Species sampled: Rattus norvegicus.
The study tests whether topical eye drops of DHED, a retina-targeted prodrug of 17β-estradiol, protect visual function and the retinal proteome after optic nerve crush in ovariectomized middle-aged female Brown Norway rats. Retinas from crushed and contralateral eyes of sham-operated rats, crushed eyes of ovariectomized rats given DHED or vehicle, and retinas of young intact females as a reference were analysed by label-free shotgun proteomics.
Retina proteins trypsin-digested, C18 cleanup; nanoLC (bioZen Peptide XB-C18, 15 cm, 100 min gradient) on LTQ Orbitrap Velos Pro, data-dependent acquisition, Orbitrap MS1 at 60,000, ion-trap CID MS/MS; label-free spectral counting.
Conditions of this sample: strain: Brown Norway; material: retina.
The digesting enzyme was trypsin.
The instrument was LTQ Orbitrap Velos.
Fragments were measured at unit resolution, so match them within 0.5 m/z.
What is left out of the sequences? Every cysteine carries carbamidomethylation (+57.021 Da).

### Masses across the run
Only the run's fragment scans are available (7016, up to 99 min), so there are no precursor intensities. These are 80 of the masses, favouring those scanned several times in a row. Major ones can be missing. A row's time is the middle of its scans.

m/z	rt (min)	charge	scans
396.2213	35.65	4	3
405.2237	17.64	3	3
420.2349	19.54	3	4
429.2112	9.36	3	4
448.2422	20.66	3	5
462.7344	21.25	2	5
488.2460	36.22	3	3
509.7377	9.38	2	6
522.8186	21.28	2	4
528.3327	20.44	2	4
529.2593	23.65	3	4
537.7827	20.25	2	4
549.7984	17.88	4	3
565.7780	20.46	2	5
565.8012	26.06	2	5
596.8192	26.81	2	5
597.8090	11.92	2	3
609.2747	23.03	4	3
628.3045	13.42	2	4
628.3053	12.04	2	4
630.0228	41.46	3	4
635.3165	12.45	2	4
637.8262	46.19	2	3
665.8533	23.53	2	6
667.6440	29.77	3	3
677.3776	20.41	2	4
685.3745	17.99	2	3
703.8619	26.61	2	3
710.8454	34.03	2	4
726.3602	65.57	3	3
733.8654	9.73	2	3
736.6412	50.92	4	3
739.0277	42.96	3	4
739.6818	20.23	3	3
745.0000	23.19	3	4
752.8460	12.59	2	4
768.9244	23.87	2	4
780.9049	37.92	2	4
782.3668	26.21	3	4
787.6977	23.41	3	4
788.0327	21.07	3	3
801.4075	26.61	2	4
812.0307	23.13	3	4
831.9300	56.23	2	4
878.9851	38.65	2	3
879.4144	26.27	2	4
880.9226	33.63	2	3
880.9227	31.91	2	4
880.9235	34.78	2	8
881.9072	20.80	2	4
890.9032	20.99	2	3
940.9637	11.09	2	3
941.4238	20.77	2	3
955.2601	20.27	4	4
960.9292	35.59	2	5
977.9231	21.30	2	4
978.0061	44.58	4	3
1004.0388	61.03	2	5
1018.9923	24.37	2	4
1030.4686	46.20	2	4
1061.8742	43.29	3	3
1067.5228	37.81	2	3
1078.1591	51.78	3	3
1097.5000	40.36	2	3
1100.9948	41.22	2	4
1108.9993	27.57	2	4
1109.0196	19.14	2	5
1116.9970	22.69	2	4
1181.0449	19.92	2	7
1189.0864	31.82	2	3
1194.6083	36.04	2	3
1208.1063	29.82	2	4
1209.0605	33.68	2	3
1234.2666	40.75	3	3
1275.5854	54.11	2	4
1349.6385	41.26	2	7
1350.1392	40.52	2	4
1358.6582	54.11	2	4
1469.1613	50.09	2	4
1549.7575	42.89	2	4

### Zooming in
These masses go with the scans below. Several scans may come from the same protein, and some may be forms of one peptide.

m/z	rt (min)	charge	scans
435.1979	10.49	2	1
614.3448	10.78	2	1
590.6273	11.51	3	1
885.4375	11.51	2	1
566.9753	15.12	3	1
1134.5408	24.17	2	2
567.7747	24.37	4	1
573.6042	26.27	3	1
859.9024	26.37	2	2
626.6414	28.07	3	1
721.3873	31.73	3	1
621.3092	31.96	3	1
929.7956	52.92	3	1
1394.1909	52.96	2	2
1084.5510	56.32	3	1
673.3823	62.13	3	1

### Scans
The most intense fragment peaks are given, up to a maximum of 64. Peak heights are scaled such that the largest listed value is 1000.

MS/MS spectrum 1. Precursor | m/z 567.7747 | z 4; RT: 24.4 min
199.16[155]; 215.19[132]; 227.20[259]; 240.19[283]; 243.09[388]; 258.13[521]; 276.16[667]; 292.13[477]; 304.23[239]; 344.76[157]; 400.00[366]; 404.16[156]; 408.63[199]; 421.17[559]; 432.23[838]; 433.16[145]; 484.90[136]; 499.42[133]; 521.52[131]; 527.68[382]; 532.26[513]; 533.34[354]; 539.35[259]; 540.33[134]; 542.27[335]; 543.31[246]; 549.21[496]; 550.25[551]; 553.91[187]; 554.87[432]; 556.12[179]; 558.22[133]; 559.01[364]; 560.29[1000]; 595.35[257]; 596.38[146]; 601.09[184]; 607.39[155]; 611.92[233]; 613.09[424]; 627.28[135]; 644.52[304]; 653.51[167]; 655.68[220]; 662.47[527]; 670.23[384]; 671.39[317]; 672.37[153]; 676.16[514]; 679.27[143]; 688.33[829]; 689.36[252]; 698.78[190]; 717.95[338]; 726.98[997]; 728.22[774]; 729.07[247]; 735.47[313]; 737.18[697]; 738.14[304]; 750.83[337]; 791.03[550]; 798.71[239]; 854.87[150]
Top hit: LEAELAEIHSETEQQQQER (confidence 0.99)
From: Phakinin (Bfsp2, D3ZER2)
Identified fragments:
199.16[155] = unknown; 215.19[132] = a2+; 227.20[259] = unknown; 240.19[283] = unknown; 243.09[388] = b2+; 258.13[521] = unknown; 276.16[667] = unknown; 292.13[477] = unknown; 304.23[239] = y2+; 344.76[157] = y5++; 400.00[366] = unknown; 404.16[156] = unknown; 408.63[199] = unknown; 421.17[559] = unknown; 432.23[838] = y3+; 433.16[145] = y3+ 13C; 484.90[136] = unknown; 499.42[133] = unknown; 521.52[131] = unknown; 527.68[382] = unknown; 532.26[513] = unknown; 533.34[354] = unknown; 539.35[259] = unknown; 540.33[134] = unknown; 542.27[335] = unknown; 543.31[246] = unknown; 549.21[496] = unknown; 550.25[551] = unknown; 553.91[187] = unknown; 554.87[432] = unknown; 556.12[179] = b5+; 558.22[133] = unknown; 559.01[364] = unknown; 560.29[1000] = y4+; 595.35[257] = unknown; 596.38[146] = unknown; 601.09[184] = unknown; 607.39[155] = unknown; 611.92[233] = b11++; 613.09[424] = unknown; 627.28[135] = b6+; 644.52[304] = unknown; 653.51[167] = b12-H2O++; 655.68[220] = unknown; 662.47[527] = b12++; 670.23[384] = unknown; 671.39[317] = unknown; 672.37[153] = unknown; 676.16[514] = y17+++; 679.27[143] = unknown; 688.33[829] = y5+; 689.36[252] = y5+ 13C; 698.78[190] = unknown; 717.95[338] = unknown; 726.98[997] = b13++; 728.22[774] = unknown; 729.07[247] = unknown; 735.47[313] = unknown; 737.18[697] = unknown; 738.14[304] = unknown; 750.83[337] = unknown; 791.03[550] = b14++; 798.71[239] = unknown; 854.87[150] = b15++

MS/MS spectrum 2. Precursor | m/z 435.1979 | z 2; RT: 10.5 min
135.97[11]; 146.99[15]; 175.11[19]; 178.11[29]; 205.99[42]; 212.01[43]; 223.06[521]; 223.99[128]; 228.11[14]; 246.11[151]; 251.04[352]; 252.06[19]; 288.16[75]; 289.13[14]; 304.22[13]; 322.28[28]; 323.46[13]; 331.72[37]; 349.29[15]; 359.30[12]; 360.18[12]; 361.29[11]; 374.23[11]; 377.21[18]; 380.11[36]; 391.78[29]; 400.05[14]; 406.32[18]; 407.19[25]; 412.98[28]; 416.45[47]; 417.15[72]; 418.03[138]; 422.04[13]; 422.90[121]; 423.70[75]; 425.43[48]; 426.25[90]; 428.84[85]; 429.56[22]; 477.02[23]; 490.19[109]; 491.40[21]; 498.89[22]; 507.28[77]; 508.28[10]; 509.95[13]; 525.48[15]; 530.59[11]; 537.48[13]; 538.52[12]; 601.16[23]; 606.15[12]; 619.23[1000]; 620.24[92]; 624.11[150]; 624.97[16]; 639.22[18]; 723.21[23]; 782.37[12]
Top hit: SYEEDVK (confidence 0.99)
From: Phakinin (Bfsp2, D3ZER2)
Identified fragments:
135.97[11] = unknown; 146.99[15] = unknown; 175.11[19] = unknown; 178.11[29] = unknown; 205.99[42] = unknown; 212.01[43] = unknown; 223.06[521] = a2+; 223.99[128] = unknown; 228.11[14] = unknown; 246.11[151] = y2+; 251.04[352] = b2+; 252.06[19] = unknown; 288.16[75] = unknown; 289.13[14] = unknown; 304.22[13] = unknown; 322.28[28] = unknown; 323.46[13] = unknown; 331.72[37] = unknown; 349.29[15] = unknown; 359.30[12] = unknown; 360.18[12] = unknown; 361.29[11] = unknown; 374.23[11] = unknown; 377.21[18] = unknown; 380.11[36] = b3+; 391.78[29] = y6++; 400.05[14] = unknown; 406.32[18] = unknown; 407.19[25] = unknown; 412.98[28] = unknown; 416.45[47] = unknown; 417.15[72] = unknown; 418.03[138] = unknown; 422.04[13] = unknown; 422.90[121] = unknown; 423.70[75] = unknown; 425.43[48] = unknown; 426.25[90] = prec-H2O++; 428.84[85] = unknown; 429.56[22] = unknown; 477.02[23] = unknown; 490.19[109] = y4+; 491.40[21] = unknown; 498.89[22] = unknown; 507.28[77] = unknown; 508.28[10] = unknown; 509.95[13] = unknown; 525.48[15] = unknown; 530.59[11] = unknown; 537.48[13] = unknown; 538.52[12] = unknown; 601.16[23] = y5-H2O+; 606.15[12] = unknown; 619.23[1000] = y5+; 620.24[92] = y5+ 13C; 624.11[150] = b5+; 624.97[16] = b5+ 13C; 639.22[18] = unknown; 723.21[23] = b6+; 782.37[12] = unknown

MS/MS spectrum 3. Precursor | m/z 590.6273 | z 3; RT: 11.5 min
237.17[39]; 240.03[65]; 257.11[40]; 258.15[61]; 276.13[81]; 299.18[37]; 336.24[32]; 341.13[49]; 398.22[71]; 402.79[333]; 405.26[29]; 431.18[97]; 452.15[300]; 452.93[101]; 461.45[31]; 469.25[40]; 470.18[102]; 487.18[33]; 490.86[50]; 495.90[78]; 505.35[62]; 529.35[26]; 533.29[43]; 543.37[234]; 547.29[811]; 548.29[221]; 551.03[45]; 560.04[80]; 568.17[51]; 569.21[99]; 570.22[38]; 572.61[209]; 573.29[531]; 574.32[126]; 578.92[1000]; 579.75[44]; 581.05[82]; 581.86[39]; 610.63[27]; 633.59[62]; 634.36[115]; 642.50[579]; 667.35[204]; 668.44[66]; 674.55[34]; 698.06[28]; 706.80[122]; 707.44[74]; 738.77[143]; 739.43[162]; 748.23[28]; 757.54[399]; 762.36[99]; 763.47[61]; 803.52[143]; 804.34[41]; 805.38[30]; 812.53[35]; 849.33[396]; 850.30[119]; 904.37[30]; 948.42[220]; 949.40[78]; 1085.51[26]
Top hit: QQTEVVHVSQTQEEK (confidence 0.99)
From: Phakinin (Bfsp2, D3ZER2)
Identified fragments:
237.17[39] = unknown; 240.03[65] = b2-NH3+; 257.11[40] = b2+; 258.15[61] = unknown; 276.13[81] = y2+; 299.18[37] = unknown; 336.24[32] = unknown; 341.13[49] = b3-NH3+; 398.22[71] = unknown; 402.79[333] = b7-H2O++; 405.26[29] = y3+; 431.18[97] = unknown; 452.15[300] = b8-H2O++; 452.93[101] = unknown; 461.45[31] = b8++; 469.25[40] = b4-H2O+; 470.18[102] = b4-NH3+; 487.18[33] = b4+; 490.86[50] = unknown; 495.90[78] = unknown; 505.35[62] = unknown; 529.35[26] = unknown; 533.29[43] = y4+; 543.37[234] = y9++; 547.29[811] = unknown; 548.29[221] = unknown; 551.03[45] = unknown; 560.04[80] = unknown; 568.17[51] = unknown; 569.21[99] = b5-NH3+ or b10++; 570.22[38] = unknown; 572.61[209] = unknown; 573.29[531] = unknown; 574.32[126] = unknown; 578.92[1000] = unknown; 579.75[44] = unknown; 581.05[82] = unknown; 581.86[39] = unknown; 610.63[27] = unknown; 633.59[62] = unknown; 634.36[115] = y5+; 642.50[579] = y11++; 667.35[204] = b6-H2O+; 668.44[66] = b6-H2O+ 13C; 674.55[34] = unknown; 698.06[28] = unknown; 706.80[122] = y12++; 707.44[74] = unknown; 738.77[143] = b13-H2O++; 739.43[162] = unknown; 748.23[28] = unknown; 757.54[399] = y13++; 762.36[99] = y6+; 763.47[61] = y6+ 13C; 803.52[143] = b14-H2O++; 804.34[41] = unknown; 805.38[30] = unknown; 812.53[35] = unknown; 849.33[396] = y7+; 850.30[119] = y7+ 13C; 904.37[30] = unknown; 948.42[220] = y8+; 949.40[78] = y8+ 13C; 1085.51[26] = y9+

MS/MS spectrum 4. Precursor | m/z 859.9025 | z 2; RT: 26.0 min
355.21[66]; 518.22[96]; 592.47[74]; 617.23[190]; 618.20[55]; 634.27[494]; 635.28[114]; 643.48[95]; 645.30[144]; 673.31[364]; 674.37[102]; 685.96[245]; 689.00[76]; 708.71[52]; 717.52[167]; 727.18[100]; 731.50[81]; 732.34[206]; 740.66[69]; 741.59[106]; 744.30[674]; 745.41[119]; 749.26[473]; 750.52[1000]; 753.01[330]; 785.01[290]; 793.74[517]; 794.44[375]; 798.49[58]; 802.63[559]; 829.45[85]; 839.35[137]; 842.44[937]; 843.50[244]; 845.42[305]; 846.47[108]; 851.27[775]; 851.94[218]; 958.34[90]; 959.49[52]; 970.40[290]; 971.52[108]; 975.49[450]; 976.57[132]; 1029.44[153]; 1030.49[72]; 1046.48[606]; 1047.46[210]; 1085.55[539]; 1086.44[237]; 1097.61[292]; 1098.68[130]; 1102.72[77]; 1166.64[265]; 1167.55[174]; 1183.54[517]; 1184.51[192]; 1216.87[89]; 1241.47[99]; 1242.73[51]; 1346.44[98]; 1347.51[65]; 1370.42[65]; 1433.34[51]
Top hit: DVASYHALLDREESN (confidence 0.99)
From: Phakinin (Bfsp2, D3ZER2)
Identified fragments:
355.21[66] = b4-H2O+; 518.22[96] = b5-H2O+; 592.47[74] = y10++; 617.23[190] = y5-NH3+; 618.20[55] = y5-NH3+ 13C; 634.27[494] = y5+; 635.28[114] = y5+ 13C; 643.48[95] = unknown; 645.30[144] = a6+; 673.31[364] = b6+; 674.37[102] = b6+ 13C; 685.96[245] = b12++; 689.00[76] = unknown; 708.71[52] = unknown; 717.52[167] = y12++; 727.18[100] = unknown; 731.50[81] = unknown; 732.34[206] = y6-NH3+; 740.66[69] = unknown; 741.59[106] = unknown; 744.30[674] = b7+; 745.41[119] = b7+ 13C; 749.26[473] = y6+; 750.52[1000] = b13++; 753.01[330] = y13++; 785.01[290] = unknown; 793.74[517] = unknown; 794.44[375] = unknown; 798.49[58] = unknown; 802.63[559] = y14++; 829.45[85] = unknown; 839.35[137] = b8-H2O+; 842.44[937] = unknown; 843.50[244] = unknown; 845.42[305] = unknown; 846.47[108] = unknown; 851.27[775] = prec-H2O++; 851.94[218] = unknown; 958.34[90] = y8-NH3+; 959.49[52] = y8-NH3+ 13C; 970.40[290] = b9+; 971.52[108] = b9+ 13C; 975.49[450] = y8+; 976.57[132] = y8+ 13C; 1029.44[153] = y9-NH3+; 1030.49[72] = y9-NH3+ 13C; 1046.48[606] = y9+; 1047.46[210] = y9+ 13C; 1085.55[539] = b10+; 1086.44[237] = b10+ 13C; 1097.61[292] = unknown; 1098.68[130] = unknown; 1102.72[77] = unknown; 1166.64[265] = unknown; 1167.55[174] = unknown; 1183.54[517] = y10+; 1184.51[192] = y10+ 13C; 1216.87[89] = unknown; 1241.47[99] = b11+; 1242.73[51] = unknown; 1346.44[98] = unknown; 1347.51[65] = unknown; 1370.42[65] = unknown; 1433.34[51] = unknown

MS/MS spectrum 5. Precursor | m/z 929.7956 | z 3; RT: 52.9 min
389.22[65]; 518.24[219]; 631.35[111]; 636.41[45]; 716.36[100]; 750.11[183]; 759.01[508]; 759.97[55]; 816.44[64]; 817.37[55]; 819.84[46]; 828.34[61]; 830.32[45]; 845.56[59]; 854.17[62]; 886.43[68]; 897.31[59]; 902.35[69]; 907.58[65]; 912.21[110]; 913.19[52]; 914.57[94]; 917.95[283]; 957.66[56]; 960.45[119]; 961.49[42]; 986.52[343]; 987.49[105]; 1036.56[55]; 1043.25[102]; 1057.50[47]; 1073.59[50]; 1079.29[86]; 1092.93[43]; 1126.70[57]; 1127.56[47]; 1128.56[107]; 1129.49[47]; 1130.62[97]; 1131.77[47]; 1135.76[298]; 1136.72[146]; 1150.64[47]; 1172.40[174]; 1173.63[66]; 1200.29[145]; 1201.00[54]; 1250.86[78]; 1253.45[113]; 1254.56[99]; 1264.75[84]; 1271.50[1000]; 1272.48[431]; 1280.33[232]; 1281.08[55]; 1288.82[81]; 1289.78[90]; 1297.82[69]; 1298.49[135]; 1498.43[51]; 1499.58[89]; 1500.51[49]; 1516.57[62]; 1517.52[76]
Top hit: QLAGSELEQTDVPMGTGLDDVLETIR (confidence 0.90)
From: Phakinin (Bfsp2, D3ZER2)
Identified fragments:
389.22[65] = y3+; 518.24[219] = y4+; 631.35[111] = y5+; 636.41[45] = unknown; 716.36[100] = unknown; 750.11[183] = y14-H2O++ or b14++; 759.01[508] = y14++; 759.97[55] = unknown; 816.44[64] = unknown; 817.37[55] = unknown; 819.84[46] = unknown; 828.34[61] = b8+; 830.32[45] = unknown; 845.56[59] = y7+; 854.17[62] = unknown; 886.43[68] = unknown; 897.31[59] = unknown; 902.35[69] = unknown; 907.58[65] = y17-H2O++; 912.21[110] = unknown; 913.19[52] = unknown; 914.57[94] = b18++; 917.95[283] = unknown; 957.66[56] = unknown; 960.45[119] = y8+; 961.49[42] = y8+ 13C; 986.52[343] = unknown; 987.49[105] = unknown; 1036.56[55] = unknown; 1043.25[102] = unknown; 1057.50[47] = b10+; 1073.59[50] = y9+; 1079.29[86] = b21++; 1092.93[43] = unknown; 1126.70[57] = unknown; 1127.56[47] = unknown; 1128.56[107] = unknown; 1129.49[47] = unknown; 1130.62[97] = y10+; 1131.77[47] = y10+ 13C; 1135.76[298] = b22++; 1136.72[146] = unknown; 1150.64[47] = unknown; 1172.40[174] = b11+; 1173.63[66] = unknown; 1200.29[145] = b23++; 1201.00[54] = unknown; 1250.86[78] = unknown; 1253.45[113] = unknown; 1254.56[99] = unknown; 1264.75[84] = y24-H2O++; 1271.50[1000] = b12+; 1272.48[431] = b12+ 13C; 1280.33[232] = unknown; 1281.08[55] = unknown; 1288.82[81] = y12+; 1289.78[90] = unknown; 1297.82[69] = unknown; 1298.49[135] = unknown; 1498.43[51] = unknown; 1499.58[89] = b14+; 1500.51[49] = b14+ 13C; 1516.57[62] = unknown; 1517.52[76] = unknown

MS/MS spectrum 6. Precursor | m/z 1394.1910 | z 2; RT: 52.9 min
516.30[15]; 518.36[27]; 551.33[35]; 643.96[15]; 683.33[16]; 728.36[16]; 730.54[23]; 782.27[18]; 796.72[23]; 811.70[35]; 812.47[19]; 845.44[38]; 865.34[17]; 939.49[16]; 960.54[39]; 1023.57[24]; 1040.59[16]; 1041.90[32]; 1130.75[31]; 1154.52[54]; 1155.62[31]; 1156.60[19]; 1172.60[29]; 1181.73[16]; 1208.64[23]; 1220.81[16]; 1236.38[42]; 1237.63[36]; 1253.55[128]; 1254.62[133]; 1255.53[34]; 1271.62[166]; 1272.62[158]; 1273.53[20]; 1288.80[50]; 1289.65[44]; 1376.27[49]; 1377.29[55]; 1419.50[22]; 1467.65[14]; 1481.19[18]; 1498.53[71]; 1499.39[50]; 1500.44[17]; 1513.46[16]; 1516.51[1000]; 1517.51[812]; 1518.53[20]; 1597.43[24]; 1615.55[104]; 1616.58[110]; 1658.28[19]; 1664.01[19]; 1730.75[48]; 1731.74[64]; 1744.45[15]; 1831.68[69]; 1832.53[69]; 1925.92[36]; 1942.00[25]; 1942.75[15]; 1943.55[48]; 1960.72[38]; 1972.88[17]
Same neutral mass as scan 5, in a different charge state and at about the same time. The peaks in common include that scan's b11+, b12+, y4+, y7+, y8+, y10+ and y12+.
Top hit: QLAGSELEQTDVPMGTGLDDVLETIR (confidence 0.99)
From: Phakinin (Bfsp2, D3ZER2)
Identified fragments:
516.30[15] = unknown; 518.36[27] = y4+; 551.33[35] = unknown; 643.96[15] = unknown; 683.33[16] = unknown; 728.36[16] = unknown; 730.54[23] = y6+; 782.27[18] = unknown; 796.72[23] = unknown; 811.70[35] = unknown; 812.47[19] = unknown; 845.44[38] = y7+; 865.34[17] = unknown; 939.49[16] = unknown; 960.54[39] = y8+; 1023.57[24] = unknown; 1040.59[16] = unknown; 1041.90[32] = unknown; 1130.75[31] = y10+; 1154.52[54] = b11-H2O+; 1155.62[31] = b11-H2O+ 13C; 1156.60[19] = unknown; 1172.60[29] = b11+; 1181.73[16] = unknown; 1208.64[23] = unknown; 1220.81[16] = unknown; 1236.38[42] = unknown; 1237.63[36] = unknown; 1253.55[128] = b12-H2O+; 1254.62[133] = b12-NH3+; 1255.53[34] = b12-NH3+ 13C; 1271.62[166] = b12+; 1272.62[158] = b12+ 13C; 1273.53[20] = unknown; 1288.80[50] = y12+; 1289.65[44] = y12+ 13C; 1376.27[49] = unknown; 1377.29[55] = unknown; 1419.50[22] = y13+; 1467.65[14] = unknown; 1481.19[18] = unknown; 1498.53[71] = y14-H2O+; 1499.39[50] = y14-H2O+ 13C; 1500.44[17] = unknown; 1513.46[16] = unknown; 1516.51[1000] = y14+; 1517.51[812] = y14+ 13C; 1518.53[20] = unknown; 1597.43[24] = unknown; 1615.55[104] = y15+; 1616.58[110] = y15+ 13C; 1658.28[19] = unknown; 1664.01[19] = unknown; 1730.75[48] = y16+; 1731.74[64] = unknown; 1744.45[15] = unknown; 1831.68[69] = y17+; 1832.53[69] = y17+ 13C; 1925.92[36] = b19-NH3+; 1942.00[25] = y18-H2O+; 1942.75[15] = unknown; 1943.55[48] = unknown; 1960.72[38] = unknown; 1972.88[17] = unknown

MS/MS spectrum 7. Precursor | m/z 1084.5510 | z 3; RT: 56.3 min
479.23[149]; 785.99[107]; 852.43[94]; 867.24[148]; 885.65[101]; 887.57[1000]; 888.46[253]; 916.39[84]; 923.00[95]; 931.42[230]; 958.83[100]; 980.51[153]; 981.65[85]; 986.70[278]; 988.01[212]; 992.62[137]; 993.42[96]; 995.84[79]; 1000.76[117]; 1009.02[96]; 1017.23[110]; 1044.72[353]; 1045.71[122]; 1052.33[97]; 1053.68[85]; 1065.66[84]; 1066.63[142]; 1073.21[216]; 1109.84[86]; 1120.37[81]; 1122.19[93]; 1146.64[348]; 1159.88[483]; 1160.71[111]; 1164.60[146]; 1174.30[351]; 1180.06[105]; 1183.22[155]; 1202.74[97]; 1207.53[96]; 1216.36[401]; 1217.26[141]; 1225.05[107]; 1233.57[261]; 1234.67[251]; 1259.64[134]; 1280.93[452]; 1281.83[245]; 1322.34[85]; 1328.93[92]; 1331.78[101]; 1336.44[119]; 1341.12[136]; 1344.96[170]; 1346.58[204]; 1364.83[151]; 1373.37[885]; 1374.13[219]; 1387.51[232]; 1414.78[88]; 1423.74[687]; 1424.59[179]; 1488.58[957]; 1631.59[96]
Top hit: FEETGQELTELLEEEKLSCVPVLVFANK (confidence 0.99)
From: ADP-ribosylation factor-like protein 3 (Arl3, P37996)
Identified fragments:
479.23[149] = y4+; 785.99[107] = unknown; 852.43[94] = unknown; 867.24[148] = y15++; 885.65[101] = unknown; 887.57[1000] = y8+; 888.46[253] = y8+ 13C; 916.39[84] = b8-H2O+; 923.00[95] = unknown; 931.42[230] = y16++; 958.83[100] = unknown; 980.51[153] = unknown; 981.65[85] = unknown; 986.70[278] = y9+; 988.01[212] = y17++; 992.62[137] = y26+++; 993.42[96] = unknown; 995.84[79] = unknown; 1000.76[117] = unknown; 1009.02[96] = unknown; 1017.23[110] = unknown; 1044.72[353] = y18++; 1045.71[122] = unknown; 1052.33[97] = unknown; 1053.68[85] = b18++; 1065.66[84] = unknown; 1066.63[142] = unknown; 1073.21[216] = unknown; 1109.84[86] = unknown; 1120.37[81] = unknown; 1122.19[93] = unknown; 1146.64[348] = y10+; 1159.88[483] = y20++; 1160.71[111] = unknown; 1164.60[146] = b10+; 1174.30[351] = b20-H2O++; 1180.06[105] = unknown; 1183.22[155] = b20++; 1202.74[97] = unknown; 1207.53[96] = unknown; 1216.36[401] = y21++; 1217.26[141] = unknown; 1225.05[107] = unknown; 1233.57[261] = y11+; 1234.67[251] = y11+ 13C; 1259.64[134] = b11-H2O+; 1280.93[452] = y22++; 1281.83[245] = unknown; 1322.34[85] = unknown; 1328.93[92] = unknown; 1331.78[101] = unknown; 1336.44[119] = unknown; 1341.12[136] = unknown; 1344.96[170] = y23++; 1346.58[204] = y12+; 1364.83[151] = unknown; 1373.37[885] = y24++; 1374.13[219] = unknown; 1387.51[232] = b24++; 1414.78[88] = unknown; 1423.74[687] = y25++; 1424.59[179] = unknown; 1488.58[957] = y26++; 1631.59[96] = unknown

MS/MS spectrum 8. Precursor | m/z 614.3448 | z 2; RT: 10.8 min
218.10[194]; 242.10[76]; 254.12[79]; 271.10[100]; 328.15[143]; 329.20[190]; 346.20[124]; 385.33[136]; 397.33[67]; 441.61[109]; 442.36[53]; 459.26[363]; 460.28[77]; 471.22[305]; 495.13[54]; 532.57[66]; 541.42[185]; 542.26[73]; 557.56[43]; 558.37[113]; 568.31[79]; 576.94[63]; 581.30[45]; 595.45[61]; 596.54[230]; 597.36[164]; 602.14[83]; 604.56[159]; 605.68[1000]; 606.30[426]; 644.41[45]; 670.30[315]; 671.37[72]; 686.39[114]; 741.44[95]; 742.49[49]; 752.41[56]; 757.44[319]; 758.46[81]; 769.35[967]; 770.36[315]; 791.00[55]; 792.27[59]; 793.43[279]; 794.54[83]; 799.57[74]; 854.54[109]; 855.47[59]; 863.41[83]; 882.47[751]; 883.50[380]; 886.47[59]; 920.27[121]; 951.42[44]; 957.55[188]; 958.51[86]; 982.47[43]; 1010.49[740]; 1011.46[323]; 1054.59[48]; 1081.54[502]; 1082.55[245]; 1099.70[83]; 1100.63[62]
Top hit: NRAEAGAVLQAK (confidence 0.99)
From: Phakinin (Bfsp2, D3ZER2)
Identified fragments:
218.10[194] = y2+; 242.10[76] = unknown; 254.12[79] = b2-NH3+; 271.10[100] = b2+; 328.15[143] = y3-H2O+; 329.20[190] = y3-NH3+; 346.20[124] = y3+; 385.33[136] = b8++; 397.33[67] = unknown; 441.61[109] = unknown; 442.36[53] = unknown; 459.26[363] = y4+; 460.28[77] = y4+ 13C; 471.22[305] = b4+; 495.13[54] = unknown; 532.57[66] = unknown; 541.42[185] = b11++ or y5-NH3+; 542.26[73] = b5+; 557.56[43] = unknown; 558.37[113] = y5+; 568.31[79] = unknown; 576.94[63] = unknown; 581.30[45] = b6-H2O+; 595.45[61] = unknown; 596.54[230] = unknown; 597.36[164] = unknown; 602.14[83] = unknown; 604.56[159] = unknown; 605.68[1000] = prec-H2O++; 606.30[426] = prec-NH3++; 644.41[45] = unknown; 670.30[315] = b7+; 671.37[72] = b7+ 13C; 686.39[114] = y7+; 741.44[95] = unknown; 742.49[49] = unknown; 752.41[56] = b8-NH3+; 757.44[319] = y8+; 758.46[81] = y8+ 13C; 769.35[967] = b8+; 770.36[315] = b8+ 13C; 791.00[55] = unknown; 792.27[59] = unknown; 793.43[279] = unknown; 794.54[83] = unknown; 799.57[74] = unknown; 854.54[109] = unknown; 855.47[59] = unknown; 863.41[83] = unknown; 882.47[751] = b9+; 883.50[380] = b9+ 13C; 886.47[59] = y9+; 920.27[121] = unknown; 951.42[44] = unknown; 957.55[188] = y10+; 958.51[86] = y10+ 13C; 982.47[43] = a10+; 1010.49[740] = b10+; 1011.46[323] = b10+ 13C; 1054.59[48] = unknown; 1081.54[502] = b11+; 1082.55[245] = b11+ 13C; 1099.70[83] = unknown; 1100.63[62] = unknown

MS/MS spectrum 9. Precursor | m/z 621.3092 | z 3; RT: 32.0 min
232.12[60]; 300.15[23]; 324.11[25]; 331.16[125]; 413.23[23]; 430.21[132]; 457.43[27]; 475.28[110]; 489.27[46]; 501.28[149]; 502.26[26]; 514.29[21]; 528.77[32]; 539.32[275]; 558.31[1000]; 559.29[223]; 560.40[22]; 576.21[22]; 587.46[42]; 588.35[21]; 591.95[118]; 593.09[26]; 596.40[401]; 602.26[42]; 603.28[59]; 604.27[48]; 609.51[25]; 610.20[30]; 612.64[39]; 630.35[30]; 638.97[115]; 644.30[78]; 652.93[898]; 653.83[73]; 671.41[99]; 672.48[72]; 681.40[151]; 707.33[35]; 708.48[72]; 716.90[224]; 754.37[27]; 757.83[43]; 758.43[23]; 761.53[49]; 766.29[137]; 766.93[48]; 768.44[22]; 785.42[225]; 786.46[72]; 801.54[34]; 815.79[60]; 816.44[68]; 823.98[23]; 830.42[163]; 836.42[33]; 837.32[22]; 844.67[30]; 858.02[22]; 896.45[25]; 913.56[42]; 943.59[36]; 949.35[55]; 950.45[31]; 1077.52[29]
Top hit: HWHDMELQNLGAVVGR (confidence 0.99)
From: Phakinin (Bfsp2, D3ZER2)
Identified fragments:
232.12[60] = y2+; 300.15[23] = unknown; 324.11[25] = b2+; 331.16[125] = y3+; 413.23[23] = y4-NH3+; 430.21[132] = y4+; 457.43[27] = y9++; 475.28[110] = b7++; 489.27[46] = unknown; 501.28[149] = y5+; 502.26[26] = y5+ 13C; 514.29[21] = unknown; 528.77[32] = unknown; 539.32[275] = b8++; 558.31[1000] = y6+; 559.29[223] = y6+ 13C; 560.40[22] = unknown; 576.21[22] = b4+; 587.46[42] = unknown; 588.35[21] = unknown; 591.95[118] = unknown; 593.09[26] = unknown; 596.40[401] = b9++; 602.26[42] = unknown; 603.28[59] = unknown; 604.27[48] = unknown; 609.51[25] = unknown; 610.20[30] = unknown; 612.64[39] = unknown; 630.35[30] = unknown; 638.97[115] = unknown; 644.30[78] = unknown; 652.93[898] = b10++; 653.83[73] = unknown; 671.41[99] = y7+; 672.48[72] = unknown; 681.40[151] = b11++; 707.33[35] = b5+; 708.48[72] = unknown; 716.90[224] = b12++; 754.37[27] = unknown; 757.83[43] = unknown; 758.43[23] = unknown; 761.53[49] = unknown; 766.29[137] = b13++; 766.93[48] = unknown; 768.44[22] = y8-NH3+; 785.42[225] = y8+; 786.46[72] = y8+ 13C; 801.54[34] = unknown; 815.79[60] = unknown; 816.44[68] = unknown; 823.98[23] = unknown; 830.42[163] = unknown; 836.42[33] = unknown; 837.32[22] = unknown; 844.67[30] = unknown; 858.02[22] = unknown; 896.45[25] = unknown; 913.56[42] = y9+; 943.59[36] = unknown; 949.35[55] = b7+; 950.45[31] = b7+ 13C; 1077.52[29] = b8+

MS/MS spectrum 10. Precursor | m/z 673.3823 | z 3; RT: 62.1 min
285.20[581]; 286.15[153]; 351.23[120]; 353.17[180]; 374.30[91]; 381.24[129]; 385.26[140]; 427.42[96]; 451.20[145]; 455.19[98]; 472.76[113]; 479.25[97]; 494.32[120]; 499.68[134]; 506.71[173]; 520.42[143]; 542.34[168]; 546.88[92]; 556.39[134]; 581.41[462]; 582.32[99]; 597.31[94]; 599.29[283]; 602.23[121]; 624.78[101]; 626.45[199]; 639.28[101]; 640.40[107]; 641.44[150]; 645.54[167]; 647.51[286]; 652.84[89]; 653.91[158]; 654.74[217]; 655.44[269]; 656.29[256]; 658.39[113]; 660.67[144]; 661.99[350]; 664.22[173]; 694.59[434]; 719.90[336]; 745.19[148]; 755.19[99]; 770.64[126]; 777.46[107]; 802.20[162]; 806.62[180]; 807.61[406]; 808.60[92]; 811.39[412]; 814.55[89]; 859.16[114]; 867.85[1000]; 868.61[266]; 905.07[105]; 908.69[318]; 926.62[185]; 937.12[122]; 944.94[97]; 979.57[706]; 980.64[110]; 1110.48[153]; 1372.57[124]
Top hit: FHLIDGDKIATLISSFLK (confidence 0.99)
From: Phosphoacetylglucosamine mutase (Pgm3, A6I1U8)
Identified fragments:
285.20[581] = b2+; 286.15[153] = unknown; 351.23[120] = unknown; 353.17[180] = unknown; 374.30[91] = unknown; 381.24[129] = unknown; 385.26[140] = unknown; 427.42[96] = unknown; 451.20[145] = unknown; 455.19[98] = unknown; 472.76[113] = unknown; 479.25[97] = unknown; 494.32[120] = y4+; 499.68[134] = unknown; 506.71[173] = unknown; 520.42[143] = b9++; 542.34[168] = unknown; 546.88[92] = y10++ or b10-H2O++; 556.39[134] = unknown; 581.41[462] = y5+; 582.32[99] = y5+ 13C; 597.31[94] = unknown; 599.29[283] = unknown; 602.23[121] = unknown; 624.78[101] = y17+++ or b17+++; 626.45[199] = b5+; 639.28[101] = unknown; 640.40[107] = unknown; 641.44[150] = unknown; 645.54[167] = unknown; 647.51[286] = unknown; 652.84[89] = unknown; 653.91[158] = unknown; 654.74[217] = unknown; 655.44[269] = a6+; 656.29[256] = unknown; 658.39[113] = unknown; 660.67[144] = unknown; 661.99[350] = unknown; 664.22[173] = unknown; 694.59[434] = y6+; 719.90[336] = b13++; 745.19[148] = unknown; 755.19[99] = unknown; 770.64[126] = unknown; 777.46[107] = unknown; 802.20[162] = y15-H2O++; 806.62[180] = b15++; 807.61[406] = y7+; 808.60[92] = y7+ 13C; 811.39[412] = y15++; 814.55[89] = unknown; 859.16[114] = unknown; 867.85[1000] = y16++; 868.61[266] = unknown; 905.07[105] = unknown; 908.69[318] = y8+; 926.62[185] = b8+; 937.12[122] = unknown; 944.94[97] = unknown; 979.57[706] = y9+; 980.64[110] = y9+ 13C; 1110.48[153] = unknown; 1372.57[124] = unknown

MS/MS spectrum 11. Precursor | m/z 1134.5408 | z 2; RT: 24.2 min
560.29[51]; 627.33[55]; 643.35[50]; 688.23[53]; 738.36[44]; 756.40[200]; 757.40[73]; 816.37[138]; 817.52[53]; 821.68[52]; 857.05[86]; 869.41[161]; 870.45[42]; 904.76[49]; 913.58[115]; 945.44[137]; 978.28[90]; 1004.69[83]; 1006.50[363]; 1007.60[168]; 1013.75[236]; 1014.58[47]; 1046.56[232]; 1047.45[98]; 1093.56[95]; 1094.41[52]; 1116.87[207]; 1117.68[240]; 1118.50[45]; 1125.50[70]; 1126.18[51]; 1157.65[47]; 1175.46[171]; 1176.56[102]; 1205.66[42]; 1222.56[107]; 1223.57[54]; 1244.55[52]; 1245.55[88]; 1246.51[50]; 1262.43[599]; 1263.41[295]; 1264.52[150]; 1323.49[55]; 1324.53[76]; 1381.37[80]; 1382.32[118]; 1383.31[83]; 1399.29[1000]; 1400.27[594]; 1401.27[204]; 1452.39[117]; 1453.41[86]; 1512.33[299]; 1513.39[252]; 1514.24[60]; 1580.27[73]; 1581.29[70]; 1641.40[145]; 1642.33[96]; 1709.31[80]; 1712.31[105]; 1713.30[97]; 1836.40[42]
Same neutral mass as scan 1, at another charge and at about the same time. Shared peaks include scan 1's b6+, y4+ and y5+.
Top hit: LEAELAEIHSETEQQQQER (confidence 0.99)
From: Phakinin (Bfsp2, D3ZER2)
Identified fragments:
560.29[51] = y4+; 627.33[55] = b6+; 643.35[50] = unknown; 688.23[53] = y5+; 738.36[44] = b7-H2O+; 756.40[200] = b7+; 757.40[73] = b7+ 13C; 816.37[138] = y6+; 817.52[53] = y6+ 13C; 821.68[52] = unknown; 857.05[86] = y14++; 869.41[161] = b8+; 870.45[42] = b8+ 13C; 904.76[49] = unknown; 913.58[115] = y15++; 945.44[137] = y7+; 978.28[90] = unknown; 1004.69[83] = unknown; 1006.50[363] = b9+; 1007.60[168] = b9+ 13C; 1013.75[236] = y17++; 1014.58[47] = unknown; 1046.56[232] = y8+; 1047.45[98] = y8+ 13C; 1093.56[95] = b10+; 1094.41[52] = b10+ 13C; 1116.87[207] = unknown; 1117.68[240] = unknown; 1118.50[45] = unknown; 1125.50[70] = prec-H2O++; 1126.18[51] = unknown; 1157.65[47] = y9-H2O+; 1175.46[171] = y9+; 1176.56[102] = y9+ 13C; 1205.66[42] = unknown; 1222.56[107] = b11+; 1223.57[54] = b11+ 13C; 1244.55[52] = y10-H2O+; 1245.55[88] = y10-NH3+; 1246.51[50] = y10-NH3+ 13C; 1262.43[599] = y10+; 1263.41[295] = y10+ 13C; 1264.52[150] = unknown; 1323.49[55] = b12+; 1324.53[76] = unknown; 1381.37[80] = unknown; 1382.32[118] = unknown; 1383.31[83] = unknown; 1399.29[1000] = y11+; 1400.27[594] = y11+ 13C; 1401.27[204] = unknown; 1452.39[117] = b13+; 1453.41[86] = b13+ 13C; 1512.33[299] = unknown; 1513.39[252] = unknown; 1514.24[60] = unknown; 1580.27[73] = unknown; 1581.29[70] = unknown; 1641.40[145] = unknown; 1642.33[96] = unknown; 1709.31[80] = unknown; 1712.31[105] = unknown; 1713.30[97] = unknown; 1836.40[42] = unknown

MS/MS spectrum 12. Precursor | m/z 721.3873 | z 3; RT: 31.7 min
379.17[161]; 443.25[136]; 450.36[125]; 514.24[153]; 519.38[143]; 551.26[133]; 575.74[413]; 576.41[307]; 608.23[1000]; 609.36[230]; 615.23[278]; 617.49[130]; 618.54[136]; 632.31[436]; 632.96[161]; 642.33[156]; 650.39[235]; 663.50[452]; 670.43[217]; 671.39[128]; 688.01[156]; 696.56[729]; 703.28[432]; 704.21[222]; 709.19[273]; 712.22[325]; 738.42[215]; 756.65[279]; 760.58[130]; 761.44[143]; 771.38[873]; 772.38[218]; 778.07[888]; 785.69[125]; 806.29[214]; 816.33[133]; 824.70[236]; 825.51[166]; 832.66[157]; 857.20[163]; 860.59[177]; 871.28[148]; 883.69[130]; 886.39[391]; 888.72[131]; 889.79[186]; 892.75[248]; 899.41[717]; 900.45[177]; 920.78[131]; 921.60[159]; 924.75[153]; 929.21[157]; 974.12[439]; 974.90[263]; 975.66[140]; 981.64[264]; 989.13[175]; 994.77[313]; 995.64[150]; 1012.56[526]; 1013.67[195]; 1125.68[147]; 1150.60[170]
Top hit: SAFHAKPQGLILQYGTAGFR (confidence 0.99)
From: Phosphoacetylglucosamine mutase (Pgm3, A6I1U8)
Identified fragments:
379.17[161] = y3+; 443.25[136] = b4+; 450.36[125] = y4+ or y8++; 514.24[153] = b5+; 519.38[143] = b10++; 551.26[133] = y5+; 575.74[413] = b11++; 576.41[307] = unknown; 608.23[1000] = y6+; 609.36[230] = y6+ 13C; 615.23[278] = unknown; 617.49[130] = unknown; 618.54[136] = unknown; 632.31[436] = b12++; 632.96[161] = unknown; 642.33[156] = b6+; 650.39[235] = unknown; 663.50[452] = b19+++; 670.43[217] = unknown; 671.39[128] = unknown; 688.01[156] = unknown; 696.56[729] = b13++; 703.28[432] = unknown; 704.21[222] = unknown; 709.19[273] = unknown; 712.22[325] = y13++; 738.42[215] = unknown; 756.65[279] = unknown; 760.58[130] = unknown; 761.44[143] = unknown; 771.38[873] = y7+; 772.38[218] = y7+ 13C; 778.07[888] = b14++; 785.69[125] = unknown; 806.29[214] = unknown; 816.33[133] = unknown; 824.70[236] = unknown; 825.51[166] = unknown; 832.66[157] = unknown; 857.20[163] = b16++; 860.59[177] = y16++; 871.28[148] = unknown; 883.69[130] = unknown; 886.39[391] = unknown; 888.72[131] = unknown; 889.79[186] = unknown; 892.75[248] = b17++; 899.41[717] = y8+; 900.45[177] = y8+ 13C; 920.78[131] = unknown; 921.60[159] = unknown; 924.75[153] = unknown; 929.21[157] = y17++; 974.12[439] = unknown; 974.90[263] = unknown; 975.66[140] = unknown; 981.64[264] = unknown; 989.13[175] = unknown; 994.77[313] = b19++; 995.64[150] = unknown; 1012.56[526] = y9+; 1013.67[195] = y9+ 13C; 1125.68[147] = y10+; 1150.60[170] = b11+

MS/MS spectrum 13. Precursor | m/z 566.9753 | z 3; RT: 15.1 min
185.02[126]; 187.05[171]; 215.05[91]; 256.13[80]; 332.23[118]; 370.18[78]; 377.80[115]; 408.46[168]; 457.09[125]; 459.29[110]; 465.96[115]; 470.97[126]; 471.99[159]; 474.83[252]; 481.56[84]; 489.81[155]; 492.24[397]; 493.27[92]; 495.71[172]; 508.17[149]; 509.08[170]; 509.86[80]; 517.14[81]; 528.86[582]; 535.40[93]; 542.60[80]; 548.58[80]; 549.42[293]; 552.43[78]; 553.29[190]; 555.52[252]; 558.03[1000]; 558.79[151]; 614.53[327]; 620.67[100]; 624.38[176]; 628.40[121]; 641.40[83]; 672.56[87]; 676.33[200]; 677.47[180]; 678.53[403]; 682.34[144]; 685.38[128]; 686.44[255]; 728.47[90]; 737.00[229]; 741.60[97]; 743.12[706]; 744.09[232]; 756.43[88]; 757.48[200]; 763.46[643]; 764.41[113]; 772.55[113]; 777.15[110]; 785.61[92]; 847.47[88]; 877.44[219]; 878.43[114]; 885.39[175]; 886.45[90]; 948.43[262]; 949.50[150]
Compared with scan 8, this peptide measures about 471.23 Da heavier. Shared peaks include scan 8's y4+, y7+ and y8+.
Top hit: DVEKNRAEAGAVLQAK (confidence 0.99)
From: Phakinin (Bfsp2, D3ZER2)
Identified fragments:
185.02[126] = unknown; 187.05[171] = a2+; 215.05[91] = b2+; 256.13[80] = unknown; 332.23[118] = unknown; 370.18[78] = y8-H2O++; 377.80[115] = unknown; 408.46[168] = unknown; 457.09[125] = unknown; 459.29[110] = y4+; 465.96[115] = unknown; 470.97[126] = unknown; 471.99[159] = b8++; 474.83[252] = unknown; 481.56[84] = unknown; 489.81[155] = unknown; 492.24[397] = unknown; 493.27[92] = unknown; 495.71[172] = unknown; 508.17[149] = unknown; 509.08[170] = unknown; 509.86[80] = unknown; 517.14[81] = unknown; 528.86[582] = y15+++; 535.40[93] = unknown; 542.60[80] = unknown; 548.58[80] = unknown; 549.42[293] = unknown; 552.43[78] = unknown; 553.29[190] = unknown; 555.52[252] = unknown; 558.03[1000] = unknown; 558.79[151] = unknown; 614.53[327] = y12++; 620.67[100] = unknown; 624.38[176] = unknown; 628.40[121] = unknown; 641.40[83] = unknown; 672.56[87] = unknown; 676.33[200] = unknown; 677.47[180] = unknown; 678.53[403] = y13++; 682.34[144] = unknown; 685.38[128] = unknown; 686.44[255] = y7+; 728.47[90] = unknown; 737.00[229] = unknown; 741.60[97] = b14++; 743.12[706] = y14++; 744.09[232] = unknown; 756.43[88] = unknown; 757.48[200] = y8+; 763.46[643] = unknown; 764.41[113] = unknown; 772.55[113] = unknown; 777.15[110] = b15++; 785.61[92] = unknown; 847.47[88] = unknown; 877.44[219] = unknown; 878.43[114] = unknown; 885.39[175] = unknown; 886.45[90] = unknown; 948.43[262] = unknown; 949.50[150] = unknown

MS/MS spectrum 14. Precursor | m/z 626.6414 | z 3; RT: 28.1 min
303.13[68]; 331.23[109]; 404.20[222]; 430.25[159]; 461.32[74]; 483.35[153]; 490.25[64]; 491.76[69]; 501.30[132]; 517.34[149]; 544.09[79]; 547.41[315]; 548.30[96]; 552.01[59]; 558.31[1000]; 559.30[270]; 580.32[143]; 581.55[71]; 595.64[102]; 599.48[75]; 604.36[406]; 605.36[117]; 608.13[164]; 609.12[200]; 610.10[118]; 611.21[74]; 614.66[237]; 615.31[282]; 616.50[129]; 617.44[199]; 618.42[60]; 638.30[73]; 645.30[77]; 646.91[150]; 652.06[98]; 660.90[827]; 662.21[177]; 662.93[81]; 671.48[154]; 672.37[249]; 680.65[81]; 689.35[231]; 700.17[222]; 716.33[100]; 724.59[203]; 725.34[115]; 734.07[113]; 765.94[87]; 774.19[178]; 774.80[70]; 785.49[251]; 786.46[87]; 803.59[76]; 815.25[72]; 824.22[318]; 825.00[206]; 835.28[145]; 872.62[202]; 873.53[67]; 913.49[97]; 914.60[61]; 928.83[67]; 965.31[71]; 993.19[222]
Relative to scan 9, this peptide measures about 16.00 Da heavier. Recurring here: scan 9's y3+, y4+, y5+, y6+, y7+, y8+ and y9+. Moved by the same mass, divided by the ion's charge: that scan's b7+ to 965.31, b8++ to 547.41, b9++ to 604.36, b10++ to 660.90, b11++ to 689.35.
Top hit: HWHDM[+15.9949]ELQNLGAVVGR (confidence 0.99)
From: Phakinin (Bfsp2, D3ZER2)
Identified fragments:
303.13[68] = unknown; 331.23[109] = y3+; 404.20[222] = unknown; 430.25[159] = y4+; 461.32[74] = b3+; 483.35[153] = b7++ or y5-H2O+; 490.25[64] = unknown; 491.76[69] = unknown; 501.30[132] = y5+; 517.34[149] = unknown; 544.09[79] = unknown; 547.41[315] = b8++; 548.30[96] = unknown; 552.01[59] = unknown; 558.31[1000] = y6+; 559.30[270] = y6+ 13C; 580.32[143] = unknown; 581.55[71] = unknown; 595.64[102] = unknown; 599.48[75] = unknown; 604.36[406] = b9++; 605.36[117] = unknown; 608.13[164] = unknown; 609.12[200] = unknown; 610.10[118] = unknown; 611.21[74] = unknown; 614.66[237] = unknown; 615.31[282] = unknown; 616.50[129] = unknown; 617.44[199] = unknown; 618.42[60] = unknown; 638.30[73] = unknown; 645.30[77] = unknown; 646.91[150] = unknown; 652.06[98] = y12++ or b10-H2O++; 660.90[827] = b10++; 662.21[177] = unknown; 662.93[81] = unknown; 671.48[154] = y7+; 672.37[249] = unknown; 680.65[81] = unknown; 689.35[231] = b11++; 700.17[222] = unknown; 716.33[100] = unknown; 724.59[203] = unknown; 725.34[115] = unknown; 734.07[113] = unknown; 765.94[87] = unknown; 774.19[178] = unknown; 774.80[70] = unknown; 785.49[251] = y8+; 786.46[87] = y8+ 13C; 803.59[76] = unknown; 815.25[72] = unknown; 824.22[318] = b14++; 825.00[206] = unknown; 835.28[145] = unknown; 872.62[202] = unknown; 873.53[67] = unknown; 913.49[97] = y9+; 914.60[61] = y9+ 13C; 928.83[67] = unknown; 965.31[71] = b7+; 993.19[222] = unknown

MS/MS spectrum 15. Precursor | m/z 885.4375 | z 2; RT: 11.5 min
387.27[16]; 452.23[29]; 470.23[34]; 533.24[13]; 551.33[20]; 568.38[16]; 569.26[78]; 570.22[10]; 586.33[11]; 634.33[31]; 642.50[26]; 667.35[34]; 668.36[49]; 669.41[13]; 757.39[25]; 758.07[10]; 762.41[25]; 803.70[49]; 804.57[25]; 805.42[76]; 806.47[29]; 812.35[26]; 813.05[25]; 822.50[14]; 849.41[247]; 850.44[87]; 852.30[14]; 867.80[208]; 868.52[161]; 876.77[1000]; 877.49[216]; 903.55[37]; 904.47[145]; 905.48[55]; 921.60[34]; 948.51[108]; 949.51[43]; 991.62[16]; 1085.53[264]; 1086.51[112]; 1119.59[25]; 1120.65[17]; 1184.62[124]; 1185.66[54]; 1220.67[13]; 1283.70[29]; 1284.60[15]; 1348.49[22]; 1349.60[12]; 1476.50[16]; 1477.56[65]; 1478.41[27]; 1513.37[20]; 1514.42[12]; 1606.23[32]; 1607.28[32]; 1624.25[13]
Same neutral mass as scan 3, at another charge and at about the same time. Recurring here: scan 3's y4+, y5+, y6+, y7+, y8+, y9+, y11++ and y13++.
Top hit: QQTEVVHVSQTQEEK (confidence 0.99)
From: Phakinin (Bfsp2, D3ZER2)
Identified fragments:
387.27[16] = unknown; 452.23[29] = unknown; 470.23[34] = b4-NH3+; 533.24[13] = y4+; 551.33[20] = unknown; 568.38[16] = unknown; 569.26[78] = b5-NH3+; 570.22[10] = b5-NH3+ 13C; 586.33[11] = b5+; 634.33[31] = y5+; 642.50[26] = y11++; 667.35[34] = b6-H2O+; 668.36[49] = b6-NH3+; 669.41[13] = b6-NH3+ 13C; 757.39[25] = y13++; 758.07[10] = unknown; 762.41[25] = y6+; 803.70[49] = unknown; 804.57[25] = unknown; 805.42[76] = b7-NH3+; 806.47[29] = b7-NH3+ 13C; 812.35[26] = unknown; 813.05[25] = unknown; 822.50[14] = b7+; 849.41[247] = y7+; 850.44[87] = y7+ 13C; 852.30[14] = unknown; 867.80[208] = unknown; 868.52[161] = unknown; 876.77[1000] = prec-H2O++; 877.49[216] = unknown; 903.55[37] = b8-H2O+; 904.47[145] = b8-NH3+; 905.48[55] = b8-NH3+ 13C; 921.60[34] = b8+; 948.51[108] = y8+; 949.51[43] = y8+ 13C; 991.62[16] = unknown; 1085.53[264] = y9+; 1086.51[112] = y9+ 13C; 1119.59[25] = b10-NH3+; 1120.65[17] = b10-NH3+ 13C; 1184.62[124] = y10+; 1185.66[54] = y10+ 13C; 1220.67[13] = b11-NH3+; 1283.70[29] = y11+; 1284.60[15] = y11+ 13C; 1348.49[22] = unknown; 1349.60[12] = unknown; 1476.50[16] = unknown; 1477.56[65] = unknown; 1478.41[27] = unknown; 1513.37[20] = unknown; 1514.42[12] = unknown; 1606.23[32] = unknown; 1607.28[32] = unknown; 1624.25[13] = unknown

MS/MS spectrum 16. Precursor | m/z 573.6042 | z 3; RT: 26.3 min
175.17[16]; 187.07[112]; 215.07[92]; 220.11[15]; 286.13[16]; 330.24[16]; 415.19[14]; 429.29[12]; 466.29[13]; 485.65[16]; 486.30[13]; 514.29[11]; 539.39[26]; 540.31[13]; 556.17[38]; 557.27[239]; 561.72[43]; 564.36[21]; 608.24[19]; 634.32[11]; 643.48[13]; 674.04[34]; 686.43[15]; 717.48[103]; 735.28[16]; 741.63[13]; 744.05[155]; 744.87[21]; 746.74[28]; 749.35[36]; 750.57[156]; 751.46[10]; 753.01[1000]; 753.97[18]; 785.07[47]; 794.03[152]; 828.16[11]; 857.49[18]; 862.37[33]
The same neutral mass as scan 4, at another charge and at about the same time. Recurring here: that scan's b13++, y6+, y12++ and y13++.
Top hit: DVASYHALLDREESN (confidence 0.99)
From: Phakinin (Bfsp2, D3ZER2)
Identified fragments:
175.17[16] = unknown; 187.07[112] = a2+; 215.07[92] = b2+; 220.11[15] = unknown; 286.13[16] = unknown; 330.24[16] = unknown; 415.19[14] = unknown; 429.29[12] = unknown; 466.29[13] = unknown; 485.65[16] = unknown; 486.30[13] = unknown; 514.29[11] = unknown; 539.39[26] = unknown; 540.31[13] = unknown; 556.17[38] = unknown; 557.27[239] = unknown; 561.72[43] = unknown; 564.36[21] = unknown; 608.24[19] = unknown; 634.32[11] = unknown; 643.48[13] = unknown; 674.04[34] = y11++; 686.43[15] = unknown; 717.48[103] = y12++; 735.28[16] = unknown; 741.63[13] = unknown; 744.05[155] = y13-H2O++; 744.87[21] = unknown; 746.74[28] = unknown; 749.35[36] = y6+; 750.57[156] = b13++; 751.46[10] = unknown; 753.01[1000] = y13++; 753.97[18] = unknown; 785.07[47] = b14-H2O++; 794.03[152] = b14++; 828.16[11] = unknown; 857.49[18] = unknown; 862.37[33] = y7+

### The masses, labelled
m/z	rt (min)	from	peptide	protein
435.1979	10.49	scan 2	SYEEDVK	Bfsp2
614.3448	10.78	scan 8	NRAEAGAVLQAK	Bfsp2
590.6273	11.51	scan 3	QQTEVVHVSQTQEEK	Bfsp2
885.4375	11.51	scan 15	QQTEVVHVSQTQEEK	Bfsp2
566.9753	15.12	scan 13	DVEKNRAEAGAVLQAK	Bfsp2
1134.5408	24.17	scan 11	LEAELAEIHSETEQQQQER	Bfsp2
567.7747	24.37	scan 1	LEAELAEIHSETEQQQQER	Bfsp2
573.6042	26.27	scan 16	DVASYHALLDREESN	Bfsp2
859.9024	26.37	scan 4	DVASYHALLDREESN	Bfsp2
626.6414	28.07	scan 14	HWHDM[+15.9949]ELQNLGAVVGR	Bfsp2
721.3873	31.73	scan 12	SAFHAKPQGLILQYGTAGFR	Pgm3
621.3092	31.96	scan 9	HWHDMELQNLGAVVGR	Bfsp2
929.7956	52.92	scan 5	QLAGSELEQTDVPMGTGLDDVLETIR	Bfsp2
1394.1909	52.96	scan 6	QLAGSELEQTDVPMGTGLDDVLETIR	Bfsp2
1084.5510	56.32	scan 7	FEETGQELTELLEEEKLSCVPVLVFANK	Arl3
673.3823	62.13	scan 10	FHLIDGDKIATLISSFLK	Pgm3

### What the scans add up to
- Scans 1, 2, 3, 4, 5, 6, 8, 9, 11, 13, 14, 15 and 16: 8 peptides of Phakinin (Bfsp2, D3ZER2). These scans cover residues 241-247, 252-277, 283-313, 355-389 and 402-416 of its 416 residues.
- Scans 10 and 12: 2 peptides of Phosphoacetylglucosamine mutase (Pgm3, A6I1U8). These scans cover residues 10-29 and 293-310 of its 552 residues.